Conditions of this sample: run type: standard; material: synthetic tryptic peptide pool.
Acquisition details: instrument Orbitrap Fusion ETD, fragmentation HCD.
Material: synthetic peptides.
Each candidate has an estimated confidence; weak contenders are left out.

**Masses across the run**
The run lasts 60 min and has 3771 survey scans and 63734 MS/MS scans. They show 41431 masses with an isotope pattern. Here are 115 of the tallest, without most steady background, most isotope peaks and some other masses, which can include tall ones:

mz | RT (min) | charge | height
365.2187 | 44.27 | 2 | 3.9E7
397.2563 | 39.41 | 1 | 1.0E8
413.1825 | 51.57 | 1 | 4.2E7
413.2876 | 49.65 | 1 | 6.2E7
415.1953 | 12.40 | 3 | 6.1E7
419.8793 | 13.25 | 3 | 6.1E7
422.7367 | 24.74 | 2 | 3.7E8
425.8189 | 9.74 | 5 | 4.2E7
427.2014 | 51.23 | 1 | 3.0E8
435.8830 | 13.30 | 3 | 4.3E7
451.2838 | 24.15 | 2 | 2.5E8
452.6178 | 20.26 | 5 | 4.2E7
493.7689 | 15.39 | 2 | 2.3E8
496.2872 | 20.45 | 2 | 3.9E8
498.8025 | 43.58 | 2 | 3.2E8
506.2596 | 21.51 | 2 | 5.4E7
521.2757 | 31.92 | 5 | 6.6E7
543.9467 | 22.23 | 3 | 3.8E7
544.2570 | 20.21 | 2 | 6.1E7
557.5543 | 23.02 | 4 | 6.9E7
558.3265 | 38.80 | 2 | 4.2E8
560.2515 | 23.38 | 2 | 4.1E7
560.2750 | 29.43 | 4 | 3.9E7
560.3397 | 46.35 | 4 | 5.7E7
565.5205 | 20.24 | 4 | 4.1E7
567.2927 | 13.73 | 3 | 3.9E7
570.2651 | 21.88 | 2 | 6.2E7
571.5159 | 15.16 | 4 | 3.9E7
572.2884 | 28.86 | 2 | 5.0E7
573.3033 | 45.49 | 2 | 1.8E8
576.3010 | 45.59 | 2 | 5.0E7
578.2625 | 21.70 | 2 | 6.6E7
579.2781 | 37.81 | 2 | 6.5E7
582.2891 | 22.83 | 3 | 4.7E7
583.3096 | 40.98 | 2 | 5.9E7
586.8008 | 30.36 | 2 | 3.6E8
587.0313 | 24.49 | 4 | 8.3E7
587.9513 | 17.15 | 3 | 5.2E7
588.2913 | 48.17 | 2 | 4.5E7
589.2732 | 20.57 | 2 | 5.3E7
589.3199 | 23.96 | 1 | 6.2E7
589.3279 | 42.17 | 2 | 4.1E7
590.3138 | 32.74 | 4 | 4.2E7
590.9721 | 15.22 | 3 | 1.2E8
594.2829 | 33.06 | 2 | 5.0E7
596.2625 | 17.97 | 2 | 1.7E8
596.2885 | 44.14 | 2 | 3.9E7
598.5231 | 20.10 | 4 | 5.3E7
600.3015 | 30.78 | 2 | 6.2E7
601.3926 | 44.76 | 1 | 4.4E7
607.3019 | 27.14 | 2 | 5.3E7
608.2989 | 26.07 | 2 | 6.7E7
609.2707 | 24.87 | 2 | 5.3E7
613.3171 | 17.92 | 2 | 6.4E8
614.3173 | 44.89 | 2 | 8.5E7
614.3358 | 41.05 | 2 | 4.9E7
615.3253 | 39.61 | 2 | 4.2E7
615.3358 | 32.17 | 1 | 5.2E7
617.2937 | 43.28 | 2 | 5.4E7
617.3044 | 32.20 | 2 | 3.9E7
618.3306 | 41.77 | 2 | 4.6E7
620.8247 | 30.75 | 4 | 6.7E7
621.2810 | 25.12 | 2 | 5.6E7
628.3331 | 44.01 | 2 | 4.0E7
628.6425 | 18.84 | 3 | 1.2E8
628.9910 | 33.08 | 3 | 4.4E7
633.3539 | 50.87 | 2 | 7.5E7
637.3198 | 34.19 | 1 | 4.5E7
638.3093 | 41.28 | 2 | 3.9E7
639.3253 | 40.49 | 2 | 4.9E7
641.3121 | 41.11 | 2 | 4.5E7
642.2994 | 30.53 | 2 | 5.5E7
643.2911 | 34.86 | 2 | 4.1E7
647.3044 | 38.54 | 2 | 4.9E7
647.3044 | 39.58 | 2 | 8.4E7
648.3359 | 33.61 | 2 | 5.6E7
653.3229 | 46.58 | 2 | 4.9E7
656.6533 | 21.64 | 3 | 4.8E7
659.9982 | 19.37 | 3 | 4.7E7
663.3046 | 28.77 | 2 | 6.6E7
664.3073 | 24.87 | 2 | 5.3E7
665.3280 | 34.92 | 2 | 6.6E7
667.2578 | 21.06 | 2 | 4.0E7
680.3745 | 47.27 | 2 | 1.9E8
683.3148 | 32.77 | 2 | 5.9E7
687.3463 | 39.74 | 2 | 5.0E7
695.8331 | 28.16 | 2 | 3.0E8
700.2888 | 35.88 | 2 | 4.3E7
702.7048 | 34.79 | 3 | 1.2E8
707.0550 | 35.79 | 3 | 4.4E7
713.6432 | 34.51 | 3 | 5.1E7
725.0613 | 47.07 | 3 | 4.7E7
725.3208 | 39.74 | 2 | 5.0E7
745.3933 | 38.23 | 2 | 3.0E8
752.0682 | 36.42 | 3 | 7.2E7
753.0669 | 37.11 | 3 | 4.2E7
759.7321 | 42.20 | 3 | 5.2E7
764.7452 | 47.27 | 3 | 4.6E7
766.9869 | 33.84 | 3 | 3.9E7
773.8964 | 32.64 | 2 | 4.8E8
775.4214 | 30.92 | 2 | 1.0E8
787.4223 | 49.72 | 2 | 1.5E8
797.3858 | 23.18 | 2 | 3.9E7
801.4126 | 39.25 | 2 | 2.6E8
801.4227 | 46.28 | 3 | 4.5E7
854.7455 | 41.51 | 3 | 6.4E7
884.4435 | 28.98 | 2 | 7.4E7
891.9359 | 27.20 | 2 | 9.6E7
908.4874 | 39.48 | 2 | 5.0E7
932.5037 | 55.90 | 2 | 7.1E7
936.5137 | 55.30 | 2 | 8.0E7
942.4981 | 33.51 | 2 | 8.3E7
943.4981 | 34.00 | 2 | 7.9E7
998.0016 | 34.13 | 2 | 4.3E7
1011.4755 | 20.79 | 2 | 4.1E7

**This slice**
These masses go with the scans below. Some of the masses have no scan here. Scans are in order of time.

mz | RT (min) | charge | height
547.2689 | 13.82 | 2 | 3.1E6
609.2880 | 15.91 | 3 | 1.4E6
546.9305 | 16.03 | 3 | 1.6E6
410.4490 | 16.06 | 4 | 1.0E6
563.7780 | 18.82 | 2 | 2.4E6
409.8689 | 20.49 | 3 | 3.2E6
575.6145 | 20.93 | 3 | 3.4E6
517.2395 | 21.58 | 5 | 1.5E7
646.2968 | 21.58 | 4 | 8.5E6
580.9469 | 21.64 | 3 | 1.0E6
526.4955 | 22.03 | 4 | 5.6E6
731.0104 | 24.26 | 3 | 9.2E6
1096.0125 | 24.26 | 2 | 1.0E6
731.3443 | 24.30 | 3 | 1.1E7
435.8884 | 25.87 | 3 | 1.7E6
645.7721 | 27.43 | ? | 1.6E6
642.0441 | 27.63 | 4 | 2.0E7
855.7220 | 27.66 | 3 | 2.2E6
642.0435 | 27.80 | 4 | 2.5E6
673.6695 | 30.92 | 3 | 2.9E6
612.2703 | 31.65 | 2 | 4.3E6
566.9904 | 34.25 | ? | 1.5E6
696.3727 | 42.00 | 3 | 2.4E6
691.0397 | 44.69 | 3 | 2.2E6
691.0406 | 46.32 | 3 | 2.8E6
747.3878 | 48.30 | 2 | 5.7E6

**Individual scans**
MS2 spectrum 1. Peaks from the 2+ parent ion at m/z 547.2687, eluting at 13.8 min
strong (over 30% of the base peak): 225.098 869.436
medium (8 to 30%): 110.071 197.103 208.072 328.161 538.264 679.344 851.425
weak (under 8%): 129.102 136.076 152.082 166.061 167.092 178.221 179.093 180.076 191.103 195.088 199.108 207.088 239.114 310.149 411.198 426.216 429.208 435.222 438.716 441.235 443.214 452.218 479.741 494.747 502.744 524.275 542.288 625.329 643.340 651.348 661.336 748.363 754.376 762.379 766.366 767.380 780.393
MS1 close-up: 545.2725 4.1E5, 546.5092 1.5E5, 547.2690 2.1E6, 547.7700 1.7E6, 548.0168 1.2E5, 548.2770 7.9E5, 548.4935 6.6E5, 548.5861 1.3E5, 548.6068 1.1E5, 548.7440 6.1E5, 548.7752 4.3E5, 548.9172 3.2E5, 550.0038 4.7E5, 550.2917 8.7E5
Assigned peaks:
- H immonium, 110.071
- y2, 191.103
- a2, 197.103
- b2-H2O, 207.088
- b2, 225.098
- internal-TH, 239.114
- y3-H2O, 310.149
- y3, 328.161
- y4-H2O, 411.198
- y8-H2O^2, 426.216
- y4, 429.208
- y8^2, 435.222
- internal-PETL, 441.235
- b8-H2O^2, 443.214
- b8^2, 452.218
- y9-H2O^2, 494.747
- b9^2, 502.744
- precursor-H2O^2, 538.264
- y5, 542.288
- y6-H2O, 625.329
- y6, 643.340
- internal-PETLTH, 679.344
- b7-H2O, 748.363
- y7-H2O, 754.376
- b7, 766.366
- b7+i, 767.380
- y8-H2O, 851.425
- y8, 869.436
Putative IDs:
  SHPETLTHTA (99%)

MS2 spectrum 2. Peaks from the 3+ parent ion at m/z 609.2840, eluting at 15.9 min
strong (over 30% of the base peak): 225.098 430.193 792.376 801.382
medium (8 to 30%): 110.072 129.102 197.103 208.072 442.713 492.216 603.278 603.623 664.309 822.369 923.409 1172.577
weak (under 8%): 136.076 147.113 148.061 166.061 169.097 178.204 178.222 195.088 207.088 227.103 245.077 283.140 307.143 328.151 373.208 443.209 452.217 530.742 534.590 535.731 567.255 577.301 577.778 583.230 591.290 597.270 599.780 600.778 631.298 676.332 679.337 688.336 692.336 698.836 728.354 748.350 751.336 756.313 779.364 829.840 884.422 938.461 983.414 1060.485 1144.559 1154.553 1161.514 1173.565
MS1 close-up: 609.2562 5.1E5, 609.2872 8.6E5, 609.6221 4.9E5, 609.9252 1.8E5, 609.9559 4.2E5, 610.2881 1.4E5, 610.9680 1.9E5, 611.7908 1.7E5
Relative to scan 1, the neutral mass is about 732.31 Da heavier. Shared peaks include that scan's b2 and b8^2. Shifted by that mass, divided by the ion's charge: scan 1's y2 to 923.409 (y10 here), y3 to 1060.485 (y11 here), y4 to 1161.514 (y12 here), y8^2 to 801.382 (y16^2 here).
Assigned peaks:
- H immonium, 110.072
- y1, 148.061
- a2, 197.103
- b2-H2O, 207.088
- b2, 225.098
- internal-PE, 227.103
- internal-PGGA, 283.140
- internal-PET, 328.151
- y5, 430.193
- b8-H2O^2, 443.209
- b8^2, 452.217
- y11^2, 530.742
- y16^3, 534.590
- y6, 567.255
- precursor-H2O^3, 603.278
- precursor-NH3^3, 603.623
- y7, 664.309
- y14-H2O^2, 679.337
- y14^2, 688.336
- b13^2, 698.836
- b7-H2O, 748.350
- y8, 751.336
- y16-H2O^2, 792.376
- y16^2, 801.382
- y9, 822.369
- y10, 923.409
- y11, 1060.485
- b11-H2O, 1144.559
- y12, 1161.514
Putative IDs:
  SHPETLTHTASPHPGGAE (90%)

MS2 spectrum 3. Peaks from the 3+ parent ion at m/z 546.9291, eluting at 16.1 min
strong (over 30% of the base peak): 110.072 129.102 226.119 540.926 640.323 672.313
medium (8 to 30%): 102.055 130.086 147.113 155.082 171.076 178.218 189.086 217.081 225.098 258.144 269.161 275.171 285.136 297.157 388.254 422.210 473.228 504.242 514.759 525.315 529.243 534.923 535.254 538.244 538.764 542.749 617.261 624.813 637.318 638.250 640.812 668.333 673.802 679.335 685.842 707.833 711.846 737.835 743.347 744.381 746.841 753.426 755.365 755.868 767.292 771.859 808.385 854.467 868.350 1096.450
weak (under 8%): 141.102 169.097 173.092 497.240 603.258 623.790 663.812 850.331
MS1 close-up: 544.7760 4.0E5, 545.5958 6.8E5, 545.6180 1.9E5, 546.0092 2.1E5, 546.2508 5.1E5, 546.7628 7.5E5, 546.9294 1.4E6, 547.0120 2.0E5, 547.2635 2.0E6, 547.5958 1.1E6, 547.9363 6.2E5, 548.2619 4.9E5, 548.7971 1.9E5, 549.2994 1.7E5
Assigned peaks:
- a1, 102.055
- H immonium, 110.072
- y1-H2O, 129.102
- y1-NH3, 130.086
- y1, 147.113
- a2, 189.086
- b2, 217.081
- internal-SH, 225.098
- y2-NH3, 258.144
- y2, 275.171
- y3, 388.254
- y4, 525.315
- precursor-H2O^3, 540.926
- b11-H2O^2, 617.261
- y10^2, 624.813
- b6-H2O, 638.250
- y5, 640.323
- y11^2, 668.333
- b12-H2O^2, 673.802
- y12^2, 711.846
- b13-H2O^2, 737.835
- b13^2, 746.841
- y6, 753.426
- y13^2, 755.365
- y13^2+i, 755.868
- b7-H2O, 767.292
- y7, 854.467
- b8-H2O, 868.350
- b10-H2O, 1096.450
Putative IDs:
  ESSSHQETLDHIQK (99%)

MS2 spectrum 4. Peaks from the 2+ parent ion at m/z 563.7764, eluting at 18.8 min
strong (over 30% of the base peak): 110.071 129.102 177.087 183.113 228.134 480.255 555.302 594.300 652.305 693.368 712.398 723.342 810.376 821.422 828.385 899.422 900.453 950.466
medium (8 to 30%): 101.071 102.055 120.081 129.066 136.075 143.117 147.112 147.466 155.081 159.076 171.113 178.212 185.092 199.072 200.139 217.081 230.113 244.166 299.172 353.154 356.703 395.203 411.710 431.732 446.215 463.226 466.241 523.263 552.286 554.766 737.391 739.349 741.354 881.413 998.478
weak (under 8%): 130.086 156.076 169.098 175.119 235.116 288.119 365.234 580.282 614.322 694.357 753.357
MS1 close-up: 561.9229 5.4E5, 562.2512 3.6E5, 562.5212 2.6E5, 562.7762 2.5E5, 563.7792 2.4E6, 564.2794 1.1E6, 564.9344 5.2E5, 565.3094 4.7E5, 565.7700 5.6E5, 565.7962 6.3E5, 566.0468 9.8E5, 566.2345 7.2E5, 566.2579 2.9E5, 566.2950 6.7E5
Assigned peaks:
- a2, 101.071
- E immonium, 102.055
- H immonium, 110.071
- b2, 129.066
- internal-AV-CO, 143.117
- y2-H2O, 159.076
- internal-AV, 171.113
- y2, 177.087
- internal-ES-H2O, 199.072
- a3, 200.139
- internal-ES, 217.081
- b3, 228.134
- y3-H2O, 288.119
- b4, 299.172
- internal-ASGH, 353.154
- internal-SGHL, 395.203
- a7, 552.286
- b7, 580.282
- b8, 693.368
- y7-H2O, 723.342
- y7, 741.354
- y8-H2O, 810.376
- b9, 821.422
- y8, 828.385
- y9-H2O, 881.413
- y9, 899.422
- b10, 950.466
Putative IDs:
  GAVASGHLQESA (99%)

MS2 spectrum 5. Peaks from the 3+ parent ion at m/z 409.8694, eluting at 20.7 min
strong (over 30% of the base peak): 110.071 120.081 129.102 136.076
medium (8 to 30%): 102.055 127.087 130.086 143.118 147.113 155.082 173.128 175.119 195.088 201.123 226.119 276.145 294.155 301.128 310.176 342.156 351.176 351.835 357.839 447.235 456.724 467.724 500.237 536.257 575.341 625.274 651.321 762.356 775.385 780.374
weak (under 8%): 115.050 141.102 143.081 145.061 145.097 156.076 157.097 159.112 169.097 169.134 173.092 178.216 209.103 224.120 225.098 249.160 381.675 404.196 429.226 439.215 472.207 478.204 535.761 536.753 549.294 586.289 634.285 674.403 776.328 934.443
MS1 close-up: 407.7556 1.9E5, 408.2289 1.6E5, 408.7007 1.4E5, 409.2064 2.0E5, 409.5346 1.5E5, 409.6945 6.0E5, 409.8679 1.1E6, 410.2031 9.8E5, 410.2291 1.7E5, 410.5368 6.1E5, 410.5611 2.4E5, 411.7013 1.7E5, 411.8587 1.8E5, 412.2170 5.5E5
Assigned peaks:
- E immonium, 102.055
- H immonium, 110.071
- F immonium, 120.081
- internal-GP-CO, 127.087
- a2, 129.102
- y1-NH3, 130.086
- Y immonium, 136.076
- y1, 147.113
- internal-GP, 155.082
- b2, 157.097
- internal-HG, 195.088
- y3^2, 224.120
- b3-H2O, 276.145
- b3, 294.155
- internal-HY, 301.128
- y2, 310.176
- internal-GFH, 342.156
- b4, 351.176
- y9^3, 357.839
- precursor-NH3^3, 404.196
- y3-H2O, 429.226
- y7^2, 439.215
- y3, 447.235
- y8^2, 467.724
- y9^2, 536.257
- y9^2+i, 536.753
- b7, 634.285
- y5, 651.321
- y6-H2O, 762.356
- y6, 780.374
- y8, 934.443
Putative IDs:
  GVHGPEGFHYK (99%)

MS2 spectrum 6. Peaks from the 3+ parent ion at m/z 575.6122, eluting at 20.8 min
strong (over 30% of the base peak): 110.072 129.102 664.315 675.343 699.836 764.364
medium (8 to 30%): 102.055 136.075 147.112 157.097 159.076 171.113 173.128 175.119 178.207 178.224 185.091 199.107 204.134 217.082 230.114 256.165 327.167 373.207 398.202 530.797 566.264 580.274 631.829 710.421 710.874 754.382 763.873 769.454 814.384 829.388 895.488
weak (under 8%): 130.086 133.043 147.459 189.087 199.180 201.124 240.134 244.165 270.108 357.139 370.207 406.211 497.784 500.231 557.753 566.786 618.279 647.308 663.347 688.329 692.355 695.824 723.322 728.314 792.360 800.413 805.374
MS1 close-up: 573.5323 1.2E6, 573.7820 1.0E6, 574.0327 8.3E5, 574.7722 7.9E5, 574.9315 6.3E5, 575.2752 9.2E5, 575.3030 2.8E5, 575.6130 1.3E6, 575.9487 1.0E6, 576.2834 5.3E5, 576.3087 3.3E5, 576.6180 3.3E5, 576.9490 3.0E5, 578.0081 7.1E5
Assigned peaks:
- H immonium, 110.072
- y1-H2O, 129.102
- y1-NH3, 130.086
- C(cam) immonium, 133.043
- y1, 147.112
- internal-TG, 159.076
- a2, 171.113
- b2, 199.107
- y2, 204.134
- internal-TGA, 230.114
- internal-AAP, 240.134
- b4, 327.167
- a5, 370.207
- b5, 398.202
- y4, 406.211
- y12^2, 580.274
- y7, 663.347
- y14^2, 664.315
- b16^2, 695.824
- y15^2, 699.836
- y17^2, 763.873
- y17^2+i, 764.364
- y8, 800.413
- y18-H2O^2, 805.374
- y18^2, 814.384
Putative IDs:
  PTGAAPAGC(cam)AAHSAVAMGK (99%)

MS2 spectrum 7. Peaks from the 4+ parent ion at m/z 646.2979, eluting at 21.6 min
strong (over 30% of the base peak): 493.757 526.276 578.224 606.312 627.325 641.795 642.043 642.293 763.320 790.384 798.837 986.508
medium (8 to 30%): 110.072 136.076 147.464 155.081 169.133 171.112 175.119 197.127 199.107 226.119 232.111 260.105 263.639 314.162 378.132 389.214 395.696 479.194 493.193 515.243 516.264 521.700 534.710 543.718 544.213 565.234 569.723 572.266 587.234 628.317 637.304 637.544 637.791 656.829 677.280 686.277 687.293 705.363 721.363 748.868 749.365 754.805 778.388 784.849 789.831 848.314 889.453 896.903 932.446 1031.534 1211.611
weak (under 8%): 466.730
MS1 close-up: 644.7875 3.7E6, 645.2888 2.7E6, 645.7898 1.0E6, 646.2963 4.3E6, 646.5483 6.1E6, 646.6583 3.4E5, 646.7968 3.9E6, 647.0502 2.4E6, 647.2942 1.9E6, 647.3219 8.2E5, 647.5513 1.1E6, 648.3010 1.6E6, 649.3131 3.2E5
Assigned peaks:
- H immonium, 110.072
- Y immonium, 136.076
- internal-PG, 155.081
- internal-PV-CO, 169.133
- internal-PT-CO, 171.112
- y1, 175.119
- internal-PV, 197.127
- internal-PT, 199.107
- internal-PGA, 226.119
- a2, 232.111
- b2, 260.105
- y4^2, 263.639
- y5^2, 314.162
- y3, 389.214
- y6^2, 395.696
- b7^2, 493.193
- y8^2, 493.757
- y4, 526.276
- b8-H2O^2, 534.710
- b8^2, 543.718
- b8^2+i, 544.213
- b15^3, 565.234
- b9-H2O^2, 578.224
- b9^2, 587.234
- y11^2, 606.312
- y5, 627.325
- precursor-H2O^4, 641.795
- precursor-NH3^4, 642.043
- precursor-NH3^4+i, 642.293
- y12^2, 656.829
- b11-H2O^2, 677.280
- b11^2, 686.277
- y13^2, 705.363
- y14^2, 748.868
- y14^2+i, 749.365
- b13-NH3^2, 754.805
- b13^2, 763.320
- b14-H2O^2, 789.831
- y6, 790.384
- b14^2, 798.837
- b6, 848.314
- y7, 889.453
- b16^2, 896.903
- y8, 986.508
- y11, 1211.611
Putative IDs:
  C(cam)VQHYC(cam)HTSPTPGAPVYTHVDR (99%)

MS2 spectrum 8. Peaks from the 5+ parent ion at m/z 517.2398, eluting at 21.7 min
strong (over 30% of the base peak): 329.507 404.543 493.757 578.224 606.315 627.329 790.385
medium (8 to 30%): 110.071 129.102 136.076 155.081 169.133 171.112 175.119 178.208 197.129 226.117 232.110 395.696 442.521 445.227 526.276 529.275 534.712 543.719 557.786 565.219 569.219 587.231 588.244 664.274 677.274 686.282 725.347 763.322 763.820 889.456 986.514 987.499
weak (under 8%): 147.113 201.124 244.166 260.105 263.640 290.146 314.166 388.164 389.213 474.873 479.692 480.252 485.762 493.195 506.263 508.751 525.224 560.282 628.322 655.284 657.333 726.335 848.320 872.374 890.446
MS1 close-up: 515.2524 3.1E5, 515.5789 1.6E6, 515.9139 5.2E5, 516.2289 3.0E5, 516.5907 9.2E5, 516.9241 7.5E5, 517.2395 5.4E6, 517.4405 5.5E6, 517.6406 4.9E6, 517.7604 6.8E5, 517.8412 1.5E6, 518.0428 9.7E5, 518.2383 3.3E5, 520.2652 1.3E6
The same neutral mass as scan 7, in a different charge state and at about the same time. Shared peaks include scan 7's y5, y5^2, y6, y6^2, y7, y8, y8^2 and y11^2.
Assigned peaks:
- H immonium, 110.071
- Y immonium, 136.076
- internal-PG, 155.081
- internal-PV-CO, 169.133
- y1, 175.119
- internal-PV, 197.129
- internal-PGA, 226.117
- a2, 232.110
- b2, 260.105
- y4^2, 263.640
- y2, 290.146
- y5^2, 314.166
- y8^3, 329.507
- b3, 388.164
- y3, 389.213
- y6^2, 395.696
- y11^3, 404.543
- y7^2, 445.227
- b7^2, 493.195
- y8^2, 493.757
- b4, 525.224
- y4, 526.276
- y9^2, 529.275
- b8-H2O^2, 534.712
- b8^2, 543.719
- y10^2, 557.786
- b9-H2O^2, 578.224
- b9^2, 587.231
- y11^2, 606.315
- y5, 627.329
- y5+i, 628.322
- b11-H2O^2, 677.274
- b11^2, 686.282
- b13^2, 763.322
- b13^2+i, 763.820
- y6, 790.385
- b6, 848.320
- y7, 889.456
- y7+i, 890.446
- y8, 986.514
Putative IDs:
  C(cam)VQHYC(cam)HTSPTPGAPVYTHVDR (99%)

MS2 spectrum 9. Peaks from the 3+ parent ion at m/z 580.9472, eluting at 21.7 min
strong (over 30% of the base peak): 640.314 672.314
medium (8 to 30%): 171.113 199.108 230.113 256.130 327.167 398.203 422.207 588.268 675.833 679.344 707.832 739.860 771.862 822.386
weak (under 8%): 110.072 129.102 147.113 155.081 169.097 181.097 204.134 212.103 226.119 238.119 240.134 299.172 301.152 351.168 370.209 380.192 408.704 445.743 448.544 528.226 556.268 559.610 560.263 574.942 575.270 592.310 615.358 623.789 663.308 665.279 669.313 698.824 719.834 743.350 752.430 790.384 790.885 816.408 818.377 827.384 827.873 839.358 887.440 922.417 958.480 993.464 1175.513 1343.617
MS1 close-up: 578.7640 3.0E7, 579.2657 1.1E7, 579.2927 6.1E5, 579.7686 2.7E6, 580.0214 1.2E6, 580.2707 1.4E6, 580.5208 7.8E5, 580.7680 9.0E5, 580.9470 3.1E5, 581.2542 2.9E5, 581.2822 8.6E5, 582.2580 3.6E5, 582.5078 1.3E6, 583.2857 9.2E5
Compared with scan 6, this peptide measures about 16.00 Da heavier. The peaks in common include that scan's b2, b4, b5, y1 and y2. Moved by the same mass, divided by the ion's charge: that scan's y4 to 422.207, y7 to 679.344, y8 to 816.408, y12^2 to 588.268, y14^2 to 672.314.
Assigned peaks:
- H immonium, 110.072
- y1-H2O, 129.102
- y1, 147.113
- internal-AP, 169.097
- a2, 171.113
- b2-H2O, 181.097
- b2, 199.108
- y2, 204.134
- internal-TGA-H2O, 212.103
- internal-PAG, 226.119
- internal-TGA, 230.113
- b3-H2O, 238.119
- internal-AAP, 240.134
- b3, 256.130
- a4, 299.172
- internal-TGAA, 301.152
- b4, 327.167
- y3, 351.168
- a5, 370.209
- b5-H2O, 380.192
- b5, 398.203
- y8^2, 408.704
- y4, 422.207
- internal-PAGC(cam)AA, 528.226
- y12-CH4SO^2, 556.268
- precursor-CH4SO^3, 559.610
- precursor-H2O^3, 574.942
- precursor-H2O^3+i, 575.270
- y12^2, 588.268
- y6, 592.310
- y13^2, 623.789
- y14-CH4SO^2, 640.314
- y14-H2O^2, 663.308
- y14^2, 672.314
- y15-CH4SO^2, 675.833
- y7, 679.344
- y15-H2O^2, 698.824
- y15^2, 707.832
- y17-CH4SO^2, 739.860
- y16^2, 743.350
- y17^2, 771.862
- y18-CH4SO^2, 790.384
- y18-CH4SO^2+i, 790.885
- y8, 816.408
- y18^2, 822.386
- y9, 887.440
- y10, 958.480
- y14, 1343.617
Putative IDs:
  PTGAAPAGC(cam)AAHSAVAM(ox)GK (99%)

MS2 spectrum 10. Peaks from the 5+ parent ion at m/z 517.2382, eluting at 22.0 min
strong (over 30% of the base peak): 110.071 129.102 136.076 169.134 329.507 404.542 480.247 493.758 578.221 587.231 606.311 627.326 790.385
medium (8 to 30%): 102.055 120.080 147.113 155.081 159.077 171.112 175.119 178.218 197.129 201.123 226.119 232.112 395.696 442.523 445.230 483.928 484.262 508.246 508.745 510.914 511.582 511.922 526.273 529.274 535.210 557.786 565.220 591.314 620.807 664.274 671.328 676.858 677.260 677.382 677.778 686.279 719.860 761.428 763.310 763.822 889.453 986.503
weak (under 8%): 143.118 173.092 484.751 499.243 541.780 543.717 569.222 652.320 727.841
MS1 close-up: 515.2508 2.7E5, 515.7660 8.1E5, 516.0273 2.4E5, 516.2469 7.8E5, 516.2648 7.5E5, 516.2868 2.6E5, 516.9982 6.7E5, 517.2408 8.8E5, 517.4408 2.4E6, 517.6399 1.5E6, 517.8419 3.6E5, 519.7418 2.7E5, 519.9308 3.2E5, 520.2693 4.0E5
Same neutral mass as scan 7, in a different charge state and at about the same time. Shared peaks include scan 7's y4, y5, y6, y6^2, y7, y8, y8^2 and y11^2.
Assigned peaks:
- H immonium, 110.071
- Y immonium, 136.076
- internal-PG, 155.081
- internal-PV-CO, 169.134
- y1, 175.119
- internal-PV, 197.129
- internal-PGA, 226.119
- a2, 232.112
- y8^3, 329.507
- y6^2, 395.696
- y11^3, 404.542
- y7^2, 445.230
- y8-H2O^2, 484.751
- y8^2, 493.758
- y4, 526.273
- y9^2, 529.274
- b8^2, 543.717
- y10^2, 557.786
- b9-H2O^2, 578.221
- b9^2, 587.231
- y11^2, 606.311
- y5, 627.326
- b11^2, 686.279
- y6, 790.385
- y7, 889.453
- y8, 986.503
Putative IDs:
  C(cam)VQHYC(cam)HTSPTPGAPVYTHVDR (99%)

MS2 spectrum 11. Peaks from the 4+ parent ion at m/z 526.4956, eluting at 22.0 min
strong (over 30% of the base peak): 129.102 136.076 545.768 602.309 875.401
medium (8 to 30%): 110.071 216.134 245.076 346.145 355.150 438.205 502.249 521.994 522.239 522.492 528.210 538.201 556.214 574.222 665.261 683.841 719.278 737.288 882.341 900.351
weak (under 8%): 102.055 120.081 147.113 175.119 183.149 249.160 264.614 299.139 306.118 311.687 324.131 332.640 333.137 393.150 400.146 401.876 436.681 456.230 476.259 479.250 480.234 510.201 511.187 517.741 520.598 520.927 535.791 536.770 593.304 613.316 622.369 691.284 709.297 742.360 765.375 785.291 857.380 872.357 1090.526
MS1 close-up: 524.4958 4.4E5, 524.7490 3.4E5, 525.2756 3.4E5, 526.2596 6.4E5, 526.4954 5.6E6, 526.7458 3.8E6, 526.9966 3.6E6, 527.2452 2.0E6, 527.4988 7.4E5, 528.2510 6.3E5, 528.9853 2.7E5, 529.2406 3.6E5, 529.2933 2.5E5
Assigned peaks:
- a1, 102.055
- H immonium, 110.071
- Y immonium, 136.076
- internal-SK, 216.134
- y2-H2O, 245.076
- b3-H2O, 306.118
- b3, 324.131
- y5^2, 333.137
- b4-H2O, 393.150
- y3, 400.146
- y10^3, 401.876
- y7^2, 438.205
- y11^3, 456.230
- internal-PIHQ, 476.259
- b12^3, 480.234
- y8^2, 502.249
- y4-H2O, 510.201
- y4-NH3, 511.187
- precursor-H2O^4, 521.994
- precursor-NH3^4, 522.239
- precursor-NH3^4+i, 522.492
- y4, 528.210
- y9-H2O^2, 536.770
- y9^2, 545.768
- b5-H2O, 556.214
- b5, 574.222
- y10-H2O^2, 593.304
- y10^2, 602.309
- internal-PIHQH, 613.316
- y5, 665.261
- y11^2, 683.841
- a6, 709.297
- b6-H2O, 719.278
- b6, 737.288
- internal-PIHQHE, 742.360
- y12^2, 765.375
- y7-H2O, 857.380
- a7, 872.357
- y7, 875.401
- b7-H2O, 882.341
- b7, 900.351
- y9, 1090.526
Putative IDs:
  EGHSYYYISKPIHQHED (99%)

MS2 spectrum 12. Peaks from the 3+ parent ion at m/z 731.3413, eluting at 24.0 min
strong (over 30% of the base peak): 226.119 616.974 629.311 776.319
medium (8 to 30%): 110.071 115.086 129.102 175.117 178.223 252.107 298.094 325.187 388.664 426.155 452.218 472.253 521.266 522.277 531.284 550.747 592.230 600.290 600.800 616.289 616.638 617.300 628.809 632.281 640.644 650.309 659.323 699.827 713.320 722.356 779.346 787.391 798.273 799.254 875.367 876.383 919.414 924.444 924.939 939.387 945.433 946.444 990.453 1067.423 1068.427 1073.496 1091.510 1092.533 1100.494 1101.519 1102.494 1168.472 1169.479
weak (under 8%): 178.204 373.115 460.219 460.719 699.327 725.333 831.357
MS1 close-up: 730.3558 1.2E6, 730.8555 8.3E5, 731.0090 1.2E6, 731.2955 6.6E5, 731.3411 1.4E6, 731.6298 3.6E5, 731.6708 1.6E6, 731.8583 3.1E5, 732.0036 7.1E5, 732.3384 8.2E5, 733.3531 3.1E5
Assigned peaks:
- H immonium, 110.071
- y1, 175.117
- b2, 252.107
- internal-PQV, 325.187
- y6^2, 388.664
- b4, 452.218
- b9^2, 460.219
- b9^2+i, 460.719
- y9^2, 550.747
- y4, 592.230
- b13-NH3^2, 650.309
- b6-H2O, 659.323
- b14-H2O^2, 699.327
- b14-NH3^2, 699.827
- precursor-NH3^3, 725.333
- y6, 776.319
- b7-H2O, 787.391
- y7, 875.367
- y7+i, 876.383
- b9, 919.414
- b10, 990.453
- b11-H2O, 1073.496
- b11, 1091.510
- y9, 1100.494
Putative IDs:
  NHLSPQQGGATPQVPSPC(cam)C(cam)R picked at isotope +1 (90%)

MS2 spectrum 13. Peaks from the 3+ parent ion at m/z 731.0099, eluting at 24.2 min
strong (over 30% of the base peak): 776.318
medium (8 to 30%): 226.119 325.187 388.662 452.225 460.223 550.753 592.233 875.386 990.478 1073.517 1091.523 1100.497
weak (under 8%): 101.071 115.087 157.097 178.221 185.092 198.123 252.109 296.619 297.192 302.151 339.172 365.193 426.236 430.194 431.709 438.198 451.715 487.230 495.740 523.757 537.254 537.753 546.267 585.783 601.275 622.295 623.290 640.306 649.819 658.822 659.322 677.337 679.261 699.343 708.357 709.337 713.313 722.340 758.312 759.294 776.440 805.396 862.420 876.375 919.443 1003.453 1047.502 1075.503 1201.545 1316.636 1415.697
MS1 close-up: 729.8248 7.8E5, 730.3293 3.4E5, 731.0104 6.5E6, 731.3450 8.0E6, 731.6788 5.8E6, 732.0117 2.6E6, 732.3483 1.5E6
Assigned peaks:
- Q immonium, 101.071
- internal-SP-CO, 157.097
- internal-SP, 185.092
- internal-PQ-CO, 198.123
- internal-PQ, 226.119
- b2, 252.109
- y4^2, 296.619
- internal-PQV, 325.187
- b6^2, 339.172
- b3, 365.193
- y6^2, 388.662
- internal-LSPQ, 426.236
- b8^2, 431.709
- y7^2, 438.198
- b9-NH3^2, 451.715
- b4, 452.225
- b9^2, 460.223
- b10-NH3^2, 487.230
- b10^2, 495.740
- b11-H2O^2, 537.254
- b11-NH3^2, 537.753
- b11^2, 546.267
- y9^2, 550.753
- b12-H2O^2, 585.783
- y4, 592.233
- y10^2, 601.275
- b13-H2O^2, 649.819
- b13^2, 658.822
- b6-H2O, 659.322
- b6, 677.337
- y5, 679.261
- b14-H2O^2, 699.343
- b14^2, 708.357
- y6-H2O, 758.312
- y6-NH3, 759.294
- y6, 776.318
- b7, 805.396
- b8, 862.420
- y7, 875.386
- y7+i, 876.375
- b9, 919.443
- b10, 990.478
- y8, 1003.453
- b11-H2O, 1073.517
- b11, 1091.523
- y9, 1100.497
- y10, 1201.545
- b13, 1316.636
- b14, 1415.697
Putative IDs:
  NHLSPQQGGATPQVPSPC(cam)C(cam)R (99%)

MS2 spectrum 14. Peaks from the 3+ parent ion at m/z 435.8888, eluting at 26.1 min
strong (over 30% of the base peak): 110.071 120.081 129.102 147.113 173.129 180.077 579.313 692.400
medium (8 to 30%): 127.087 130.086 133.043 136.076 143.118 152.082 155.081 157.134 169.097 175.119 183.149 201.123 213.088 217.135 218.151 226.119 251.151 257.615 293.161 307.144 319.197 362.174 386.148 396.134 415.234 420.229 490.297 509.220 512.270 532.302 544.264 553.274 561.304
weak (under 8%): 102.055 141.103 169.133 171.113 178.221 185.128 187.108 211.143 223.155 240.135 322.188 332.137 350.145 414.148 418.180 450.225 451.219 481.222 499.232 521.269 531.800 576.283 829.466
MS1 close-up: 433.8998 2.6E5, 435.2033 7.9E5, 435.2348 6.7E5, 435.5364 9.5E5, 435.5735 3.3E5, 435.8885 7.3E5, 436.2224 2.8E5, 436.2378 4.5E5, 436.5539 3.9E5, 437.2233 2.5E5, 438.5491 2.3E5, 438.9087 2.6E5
Assigned peaks:
- E immonium, 102.055
- H immonium, 110.071
- y1-H2O, 129.102
- y1-NH3, 130.086
- Y immonium, 136.076
- y1, 147.113
- a2, 173.129
- internal-LP-CO, 183.149
- b2, 201.123
- internal-LP, 211.143
- y2, 218.151
- internal-HL-CO, 223.155
- internal-HL, 251.151
- y3, 319.197
- internal-PYT, 362.174
- internal-EM(ox)H-H2O, 396.134
- internal-EM(ox)H, 414.148
- y7^2, 415.234
- y9-CH4SO^2, 521.269
- y9-H2O^2, 544.264
- y9^2, 553.274
- y5-H2O, 561.304
- y5, 579.313
- y6, 692.400
- y7, 829.466
Putative IDs:
  SIEM(ox)HLPYTAK (99%)

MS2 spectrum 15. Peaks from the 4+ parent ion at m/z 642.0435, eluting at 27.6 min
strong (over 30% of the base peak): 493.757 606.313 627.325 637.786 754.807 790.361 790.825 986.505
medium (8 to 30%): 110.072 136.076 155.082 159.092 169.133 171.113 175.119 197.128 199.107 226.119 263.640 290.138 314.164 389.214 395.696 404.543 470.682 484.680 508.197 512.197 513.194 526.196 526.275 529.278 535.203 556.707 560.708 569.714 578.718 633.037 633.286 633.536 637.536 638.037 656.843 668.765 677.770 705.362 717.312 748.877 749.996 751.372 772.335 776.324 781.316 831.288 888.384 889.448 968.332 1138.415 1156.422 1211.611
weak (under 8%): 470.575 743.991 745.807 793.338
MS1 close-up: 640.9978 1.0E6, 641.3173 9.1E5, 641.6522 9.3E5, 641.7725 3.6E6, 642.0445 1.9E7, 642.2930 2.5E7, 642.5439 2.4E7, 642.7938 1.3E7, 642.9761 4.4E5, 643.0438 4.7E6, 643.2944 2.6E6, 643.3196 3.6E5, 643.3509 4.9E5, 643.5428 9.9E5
Relative to scan 10, the neutral mass is about 17.01 Da lighter. Shared peaks include that scan's y5, y6^2, y7, y8, y8^2, y9^2, y11^2 and y11^3. Moved by the same mass, divided by the ion's charge: scan 10's b8^2 to 535.203, b9^2 to 578.718, b11^2 to 677.770.
Assigned peaks:
- H immonium, 110.072
- Y immonium, 136.076
- internal-PG, 155.082
- internal-PV-CO, 169.133
- internal-PT-CO, 171.113
- y1, 175.119
- internal-PV, 197.128
- internal-PT, 199.107
- internal-PGA, 226.119
- y4^2, 263.640
- y5^2, 314.164
- y3, 389.214
- y6^2, 395.696
- y11^3, 404.543
- y13^3, 470.575
- b7^2, 484.680
- y8^2, 493.757
- b4, 508.197
- b8-H2O^2, 526.196
- y4, 526.275
- y9^2, 529.278
- b8^2, 535.203
- b9-H2O^2, 569.714
- b9^2, 578.718
- y11^2, 606.313
- y5, 627.325
- precursor-H2O^4, 637.536
- precursor-NH3^4, 637.786
- precursor-NH3^4+i, 638.037
- y12^2, 656.843
- b11-H2O^2, 668.765
- b11^2, 677.770
- y13^2, 705.362
- b13-H2O^2, 745.807
- y14^2, 748.877
- b13^2, 754.807
- b14-H2O^2, 781.316
- b6, 831.288
- b16^2, 888.384
- y7, 889.448
- y8, 986.505
- b9-H2O, 1138.415
- b9, 1156.422
- y11, 1211.611
Putative IDs:
  C(pyrocam)VQHYC(cam)HTSPTPGAPVYTHVDR (70%)

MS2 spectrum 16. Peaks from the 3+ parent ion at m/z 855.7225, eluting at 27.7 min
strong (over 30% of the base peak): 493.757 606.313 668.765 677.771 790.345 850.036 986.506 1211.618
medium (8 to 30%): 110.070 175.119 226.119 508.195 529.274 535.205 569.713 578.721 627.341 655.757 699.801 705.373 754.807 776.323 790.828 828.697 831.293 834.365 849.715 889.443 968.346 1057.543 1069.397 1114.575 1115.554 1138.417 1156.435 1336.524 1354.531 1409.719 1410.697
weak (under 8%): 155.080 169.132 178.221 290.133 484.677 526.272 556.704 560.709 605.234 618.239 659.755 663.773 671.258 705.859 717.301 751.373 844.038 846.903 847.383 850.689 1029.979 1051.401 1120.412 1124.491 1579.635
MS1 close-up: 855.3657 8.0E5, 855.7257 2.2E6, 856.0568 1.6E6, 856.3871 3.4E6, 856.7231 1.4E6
Compared with scan 10, the neutral mass is about 17.01 Da lighter. The peaks in common include scan 10's y1, y4, y7, y8, y8^2, y9^2 and y11^2. Shifted by that mass, divided by the ion's charge: scan 10's b8^2 to 535.205, b9^2 to 578.721, b11^2 to 677.771.
Assigned peaks:
- H immonium, 110.070
- internal-PG, 155.080
- y1, 175.119
- internal-PGA, 226.119
- b7^2, 484.677
- y8^2, 493.757
- b4, 508.195
- y4, 526.272
- y9^2, 529.274
- b8^2, 535.205
- b9-H2O^2, 569.713
- b9^2, 578.721
- y11^2, 606.313
- b10-H2O^2, 618.239
- b11-H2O^2, 668.765
- b5, 671.258
- b11^2, 677.771
- y13^2, 705.373
- b12-H2O^2, 717.301
- b13^2, 754.807
- b6, 831.293
- precursor-H2O^3, 849.715
- precursor-NH3^3, 850.036
- y7, 889.443
- b7, 968.346
- y8, 986.506
- b8-H2O, 1051.401
- y9, 1057.543
- b8, 1069.397
- y10, 1114.575
- b9-H2O, 1138.417
- b9, 1156.435
- y11, 1211.618
- b11-H2O, 1336.524
- b11, 1354.531
- y13, 1409.719
- b14, 1579.635
Putative IDs:
  C(pyrocam)VQHYC(cam)HTSPTPGAPVYTHVDR (70%)

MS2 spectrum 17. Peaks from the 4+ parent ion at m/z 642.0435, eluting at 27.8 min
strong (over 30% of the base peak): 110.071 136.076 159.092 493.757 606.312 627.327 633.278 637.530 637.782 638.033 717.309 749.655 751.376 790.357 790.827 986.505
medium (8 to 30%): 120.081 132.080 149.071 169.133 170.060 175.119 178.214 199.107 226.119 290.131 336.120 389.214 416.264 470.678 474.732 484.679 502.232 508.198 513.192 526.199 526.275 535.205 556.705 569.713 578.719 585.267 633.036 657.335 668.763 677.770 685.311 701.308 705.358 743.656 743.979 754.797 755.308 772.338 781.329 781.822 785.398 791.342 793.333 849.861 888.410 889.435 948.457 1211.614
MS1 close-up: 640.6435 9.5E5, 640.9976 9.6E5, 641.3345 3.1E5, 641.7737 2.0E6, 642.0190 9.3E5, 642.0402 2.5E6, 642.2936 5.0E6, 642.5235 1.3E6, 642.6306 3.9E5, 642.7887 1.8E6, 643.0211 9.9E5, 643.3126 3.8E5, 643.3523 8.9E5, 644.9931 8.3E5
Relative to scan 10, the neutral mass is about 17.01 Da lighter. Shared peaks include scan 10's y1, y4, y5, y8, y8^2 and y11^2. Shifted by that mass, divided by the ion's charge: scan 10's b8^2 to 535.205, b9^2 to 578.719, b11^2 to 677.770.
Assigned peaks:
- H immonium, 110.071
- Y immonium, 136.076
- y1, 175.119
- internal-PT, 199.107
- internal-PGA, 226.119
- y3, 389.214
- b7^2, 484.679
- y8^2, 493.757
- b4, 508.198
- b8-H2O^2, 526.199
- y4, 526.275
- b8^2, 535.205
- b9-H2O^2, 569.713
- b9^2, 578.719
- y11^2, 606.312
- y5, 627.327
- precursor-H2O^4, 637.530
- precursor-NH3^4, 637.782
- precursor-NH3^4+i, 638.033
- b11-H2O^2, 668.763
- b11^2, 677.770
- y13^2, 705.358
- b13^2, 754.797
- b13^2+i, 755.308
- b14-H2O^2, 781.329
- b14-NH3^2, 781.822
- y8, 986.505
- y11, 1211.614
Putative IDs:
  C(pyrocam)VQHYC(cam)HTSPTPGAPVYTHVDR (70%)

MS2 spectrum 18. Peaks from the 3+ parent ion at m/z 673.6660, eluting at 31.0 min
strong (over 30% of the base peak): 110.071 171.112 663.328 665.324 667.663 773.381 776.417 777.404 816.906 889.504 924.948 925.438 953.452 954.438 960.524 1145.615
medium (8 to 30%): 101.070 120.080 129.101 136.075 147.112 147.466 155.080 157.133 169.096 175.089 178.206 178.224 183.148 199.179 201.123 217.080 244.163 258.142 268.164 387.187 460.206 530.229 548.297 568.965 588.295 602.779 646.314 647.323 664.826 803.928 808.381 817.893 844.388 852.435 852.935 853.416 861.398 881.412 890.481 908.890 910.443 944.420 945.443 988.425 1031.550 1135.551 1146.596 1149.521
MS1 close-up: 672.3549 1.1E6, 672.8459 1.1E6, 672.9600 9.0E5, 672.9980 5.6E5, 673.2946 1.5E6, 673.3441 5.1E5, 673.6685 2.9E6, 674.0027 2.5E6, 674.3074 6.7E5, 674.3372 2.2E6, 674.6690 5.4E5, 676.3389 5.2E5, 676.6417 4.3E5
Assigned peaks:
- y1-H2O, 129.101
- y1, 147.112
- b2, 171.112
- y4-H2O^2, 201.123
- internal-SE, 217.080
- b3, 258.142
- b4, 387.187
- y5, 548.297
- y6-NH3, 646.314
- y6, 663.328
- precursor-H2O^3, 667.663
- y15^2, 773.381
- y7, 776.417
- y16-NH3^2, 808.381
- y16^2, 816.906
- y17^2, 881.412
- y8, 889.504
- y18^2, 924.948
- y18^2+i, 925.438
- y9, 960.524
- b10, 988.425
- y10, 1031.550
- y11, 1145.615
Putative IDs:
  GLSESGEDVNAAILDESGKK (99%)

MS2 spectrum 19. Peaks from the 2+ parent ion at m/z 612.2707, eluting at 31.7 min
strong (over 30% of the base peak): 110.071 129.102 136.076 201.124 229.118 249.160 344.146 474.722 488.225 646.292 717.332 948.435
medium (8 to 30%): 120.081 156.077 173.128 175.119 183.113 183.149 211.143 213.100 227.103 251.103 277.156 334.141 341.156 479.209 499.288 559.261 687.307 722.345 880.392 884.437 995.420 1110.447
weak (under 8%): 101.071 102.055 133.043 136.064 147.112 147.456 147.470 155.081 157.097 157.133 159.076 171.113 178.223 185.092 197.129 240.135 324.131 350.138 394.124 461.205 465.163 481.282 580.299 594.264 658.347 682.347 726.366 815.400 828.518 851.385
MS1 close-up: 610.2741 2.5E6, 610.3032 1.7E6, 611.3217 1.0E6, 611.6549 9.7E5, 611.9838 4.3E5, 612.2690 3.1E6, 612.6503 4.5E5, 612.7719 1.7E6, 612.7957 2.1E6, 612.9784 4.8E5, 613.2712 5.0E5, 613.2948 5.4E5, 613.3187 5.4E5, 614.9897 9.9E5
Assigned peaks:
- Q immonium, 101.071
- H immonium, 110.071
- F immonium, 120.081
- Y immonium, 136.076
- y1, 156.077
- internal-AS, 159.076
- a2, 201.124
- y2, 213.100
- b2, 229.118
- y3-NH3, 324.131
- y3, 341.156
- b3, 344.146
- internal-DYA, 350.138
- internal-DDY, 394.124
- internal-DDYA, 465.163
- y4, 488.225
- y5, 559.261
- y6, 646.292
- y7, 717.332
- y8, 880.392
- y9, 995.420
- y10, 1110.447
Putative IDs:
  LDDYASAFQGH (99%)

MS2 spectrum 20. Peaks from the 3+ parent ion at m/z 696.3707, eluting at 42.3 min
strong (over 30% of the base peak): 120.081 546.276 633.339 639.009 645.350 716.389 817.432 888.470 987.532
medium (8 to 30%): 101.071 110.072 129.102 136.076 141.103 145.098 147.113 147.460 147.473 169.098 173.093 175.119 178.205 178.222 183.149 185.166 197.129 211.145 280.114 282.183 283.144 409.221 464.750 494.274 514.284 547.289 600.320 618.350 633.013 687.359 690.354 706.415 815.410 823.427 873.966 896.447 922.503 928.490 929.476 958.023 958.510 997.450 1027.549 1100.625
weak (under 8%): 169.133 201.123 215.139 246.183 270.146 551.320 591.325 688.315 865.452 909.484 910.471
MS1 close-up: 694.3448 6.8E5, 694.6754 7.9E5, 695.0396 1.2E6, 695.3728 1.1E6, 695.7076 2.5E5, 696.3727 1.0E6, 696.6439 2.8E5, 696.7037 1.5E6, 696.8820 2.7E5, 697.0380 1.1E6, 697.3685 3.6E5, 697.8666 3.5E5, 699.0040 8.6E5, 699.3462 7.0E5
Assigned peaks:
- H immonium, 110.072
- Y immonium, 136.076
- a2, 141.103
- internal-AT-CO, 145.098
- b2, 169.098
- internal-AT, 173.093
- y1, 175.119
- internal-TI-H2O, 197.129
- internal-TI, 215.139
- internal-PAT, 270.146
- y3, 409.221
- y9^2, 494.274
- y4, 546.276
- y4+i, 547.289
- y5, 645.350
- y13^2, 706.415
- y6, 716.389
- y7, 817.432
- y16-NH3^2, 865.452
- y16^2, 873.966
- y8, 888.470
- y9, 987.532
- y10, 1100.625
Putative IDs:
  APATM(ox)STPTILVATAVHAYR (98%)

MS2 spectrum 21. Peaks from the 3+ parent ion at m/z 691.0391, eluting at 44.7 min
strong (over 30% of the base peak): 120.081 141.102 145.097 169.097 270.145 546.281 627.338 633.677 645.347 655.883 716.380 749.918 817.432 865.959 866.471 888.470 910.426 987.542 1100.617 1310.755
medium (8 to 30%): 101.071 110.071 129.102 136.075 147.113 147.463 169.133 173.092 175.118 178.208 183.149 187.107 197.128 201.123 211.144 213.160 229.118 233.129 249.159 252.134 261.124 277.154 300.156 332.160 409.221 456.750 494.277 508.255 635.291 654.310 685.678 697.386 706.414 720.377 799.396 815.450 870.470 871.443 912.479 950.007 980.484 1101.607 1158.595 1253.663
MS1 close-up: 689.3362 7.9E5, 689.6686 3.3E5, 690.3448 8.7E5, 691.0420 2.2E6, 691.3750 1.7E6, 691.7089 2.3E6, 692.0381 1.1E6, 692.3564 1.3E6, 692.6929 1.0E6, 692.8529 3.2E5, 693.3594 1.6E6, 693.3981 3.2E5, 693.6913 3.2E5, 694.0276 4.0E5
Against scan 20, this peptide measures about 15.99 Da lighter. The peaks in common include scan 20's y5, y6, y7, y8, y9, y9^2, y10 and y13^2. Moved by the same mass, divided by the ion's charge: scan 20's y16^2 to 865.959.
Assigned peaks:
- H immonium, 110.071
- Y immonium, 136.075
- a2, 141.102
- b2, 169.097
- y1, 175.118
- internal-PAT-H2O, 252.134
- internal-PAT, 270.145
- internal-TPT, 300.156
- y3, 409.221
- y9^2, 494.277
- y4, 546.281
- y5, 645.347
- y13-H2O^2, 697.386
- y13^2, 706.414
- y6, 716.380
- y7, 817.432
- y16^2, 865.959
- y16^2+i, 866.471
- y8-H2O, 870.470
- y8-NH3, 871.443
- y8, 888.470
- y9, 987.542
- y10, 1100.617
- y10+i, 1101.607
Putative IDs:
  APATMSTPTILVATAVHAYR (95%)
  APATMSTTPILVATAVHAYR (5%)

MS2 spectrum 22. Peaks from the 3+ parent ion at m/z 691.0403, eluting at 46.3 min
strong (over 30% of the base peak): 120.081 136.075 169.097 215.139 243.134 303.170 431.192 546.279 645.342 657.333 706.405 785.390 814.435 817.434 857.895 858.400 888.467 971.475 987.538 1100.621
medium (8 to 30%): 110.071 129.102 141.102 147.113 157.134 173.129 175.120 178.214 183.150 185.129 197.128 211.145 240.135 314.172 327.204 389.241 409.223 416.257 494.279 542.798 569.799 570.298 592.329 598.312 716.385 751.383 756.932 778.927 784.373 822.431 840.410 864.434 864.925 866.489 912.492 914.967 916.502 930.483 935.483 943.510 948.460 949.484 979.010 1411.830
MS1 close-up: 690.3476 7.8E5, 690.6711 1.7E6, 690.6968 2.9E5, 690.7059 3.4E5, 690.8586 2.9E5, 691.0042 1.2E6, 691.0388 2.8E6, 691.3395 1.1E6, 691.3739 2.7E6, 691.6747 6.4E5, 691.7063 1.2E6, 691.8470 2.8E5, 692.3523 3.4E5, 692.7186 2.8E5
The same precursor as scan 21, but 2 min later. The peaks in common include scan 21's y5, y6, y7, y8, y9, y9^2, y10 and y13^2.
Assigned peaks:
- H immonium, 110.071
- Y immonium, 136.075
- a2, 141.102
- b2, 169.097
- y1, 175.120
- internal-TI-H2O, 197.128
- internal-TI, 215.139
- b3, 240.135
- y3, 409.223
- y9^2, 494.279
- y4, 546.279
- y5, 645.342
- y13^2, 706.405
- y6, 716.385
- y14^2, 756.932
- y7, 817.434
- b9-H2O, 840.410
- b9, 858.400
- y8, 888.467
- y17^2, 916.502
- y18-NH3^2, 943.510
- b10, 971.475
- y9, 987.538
- y10, 1100.621
- y13, 1411.830
Putative IDs:
  APATMSTPTILVATAVHAYR (99%)

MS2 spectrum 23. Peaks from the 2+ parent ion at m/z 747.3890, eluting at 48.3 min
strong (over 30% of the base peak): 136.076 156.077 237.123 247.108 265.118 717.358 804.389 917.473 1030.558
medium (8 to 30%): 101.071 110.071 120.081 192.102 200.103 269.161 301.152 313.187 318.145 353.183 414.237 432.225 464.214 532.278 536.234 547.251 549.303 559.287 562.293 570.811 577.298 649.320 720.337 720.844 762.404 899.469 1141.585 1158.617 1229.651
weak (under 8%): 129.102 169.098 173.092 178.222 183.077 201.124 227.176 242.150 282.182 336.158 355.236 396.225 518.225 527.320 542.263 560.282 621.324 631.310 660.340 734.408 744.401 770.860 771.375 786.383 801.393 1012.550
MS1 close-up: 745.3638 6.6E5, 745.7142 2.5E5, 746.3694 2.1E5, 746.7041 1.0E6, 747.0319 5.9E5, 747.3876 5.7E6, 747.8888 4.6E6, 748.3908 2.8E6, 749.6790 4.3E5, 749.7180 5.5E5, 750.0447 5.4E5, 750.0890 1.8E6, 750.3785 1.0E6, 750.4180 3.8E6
Assigned peaks:
- Q immonium, 101.071
- H immonium, 110.071
- Y immonium, 136.076
- y1, 156.077
- internal-TA, 173.092
- internal-AQ, 200.103
- internal-LS, 201.124
- internal-LL, 227.176
- a2, 237.123
- internal-QL, 242.150
- b2-H2O, 247.108
- b2, 265.118
- y2, 269.161
- internal-TAQ, 301.152
- internal-AQL, 313.187
- b3-H2O, 318.145
- b3, 336.158
- internal-QLL, 355.236
- internal-TAQL, 414.237
- y3, 432.225
- b4, 464.214
- y4, 547.251
- a5, 549.303
- b5-H2O, 559.287
- b5-H2O+i, 560.282
- y10-H2O^2, 570.811
- b5, 577.298
- y5, 660.340
- y6, 717.358
- y7-H2O, 786.383
- y7, 804.389
- y8-H2O, 899.469
- y8, 917.473
- y9-H2O, 1012.550
- y9, 1030.558
- y10-NH3, 1141.585
- y10, 1158.617
- y11, 1229.651
Putative IDs:
  YTAQLLSGLDYLH (99%)

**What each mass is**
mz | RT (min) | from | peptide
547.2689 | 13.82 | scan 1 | SHPETLTHTA
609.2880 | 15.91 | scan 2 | SHPETLTHTASPHPGGAE
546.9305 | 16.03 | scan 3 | ESSSHQETLDHIQK
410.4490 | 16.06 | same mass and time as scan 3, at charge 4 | ESSSHQETLDHIQK
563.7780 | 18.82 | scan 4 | GAVASGHLQESA
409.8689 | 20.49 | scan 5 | GVHGPEGFHYK
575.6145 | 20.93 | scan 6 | PTGAAPAGC(cam)AAHSAVAMGK
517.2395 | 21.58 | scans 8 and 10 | C(cam)VQHYC(cam)HTSPTPGAPVYTHVDR
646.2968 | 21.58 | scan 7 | C(cam)VQHYC(cam)HTSPTPGAPVYTHVDR
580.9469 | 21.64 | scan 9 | PTGAAPAGC(cam)AAHSAVAM(ox)GK
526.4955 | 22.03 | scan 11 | EGHSYYYISKPIHQHED
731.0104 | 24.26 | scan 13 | NHLSPQQGGATPQVPSPC(cam)C(cam)R
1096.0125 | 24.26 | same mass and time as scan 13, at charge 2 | NHLSPQQGGATPQVPSPC(cam)C(cam)R
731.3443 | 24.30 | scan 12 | NHLSPQQGGATPQVPSPC(cam)C(cam)R picked at isotope +1
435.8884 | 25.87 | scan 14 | SIEM(ox)HLPYTAK
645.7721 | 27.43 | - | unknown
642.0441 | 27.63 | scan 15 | C(pyrocam)VQHYC(cam)HTSPTPGAPVYTHVDR (uncertain)
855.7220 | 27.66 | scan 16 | C(pyrocam)VQHYC(cam)HTSPTPGAPVYTHVDR (uncertain)
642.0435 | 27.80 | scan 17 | C(pyrocam)VQHYC(cam)HTSPTPGAPVYTHVDR (uncertain)
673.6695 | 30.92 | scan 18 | GLSESGEDVNAAILDESGKK
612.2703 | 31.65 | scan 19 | LDDYASAFQGH
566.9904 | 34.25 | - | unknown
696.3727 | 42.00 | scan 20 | APATM(ox)STPTILVATAVHAYR
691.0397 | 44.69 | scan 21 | APATMSTPTILVATAVHAYR
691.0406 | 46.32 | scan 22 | APATMSTPTILVATAVHAYR
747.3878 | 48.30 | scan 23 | YTAQLLSGLDYLH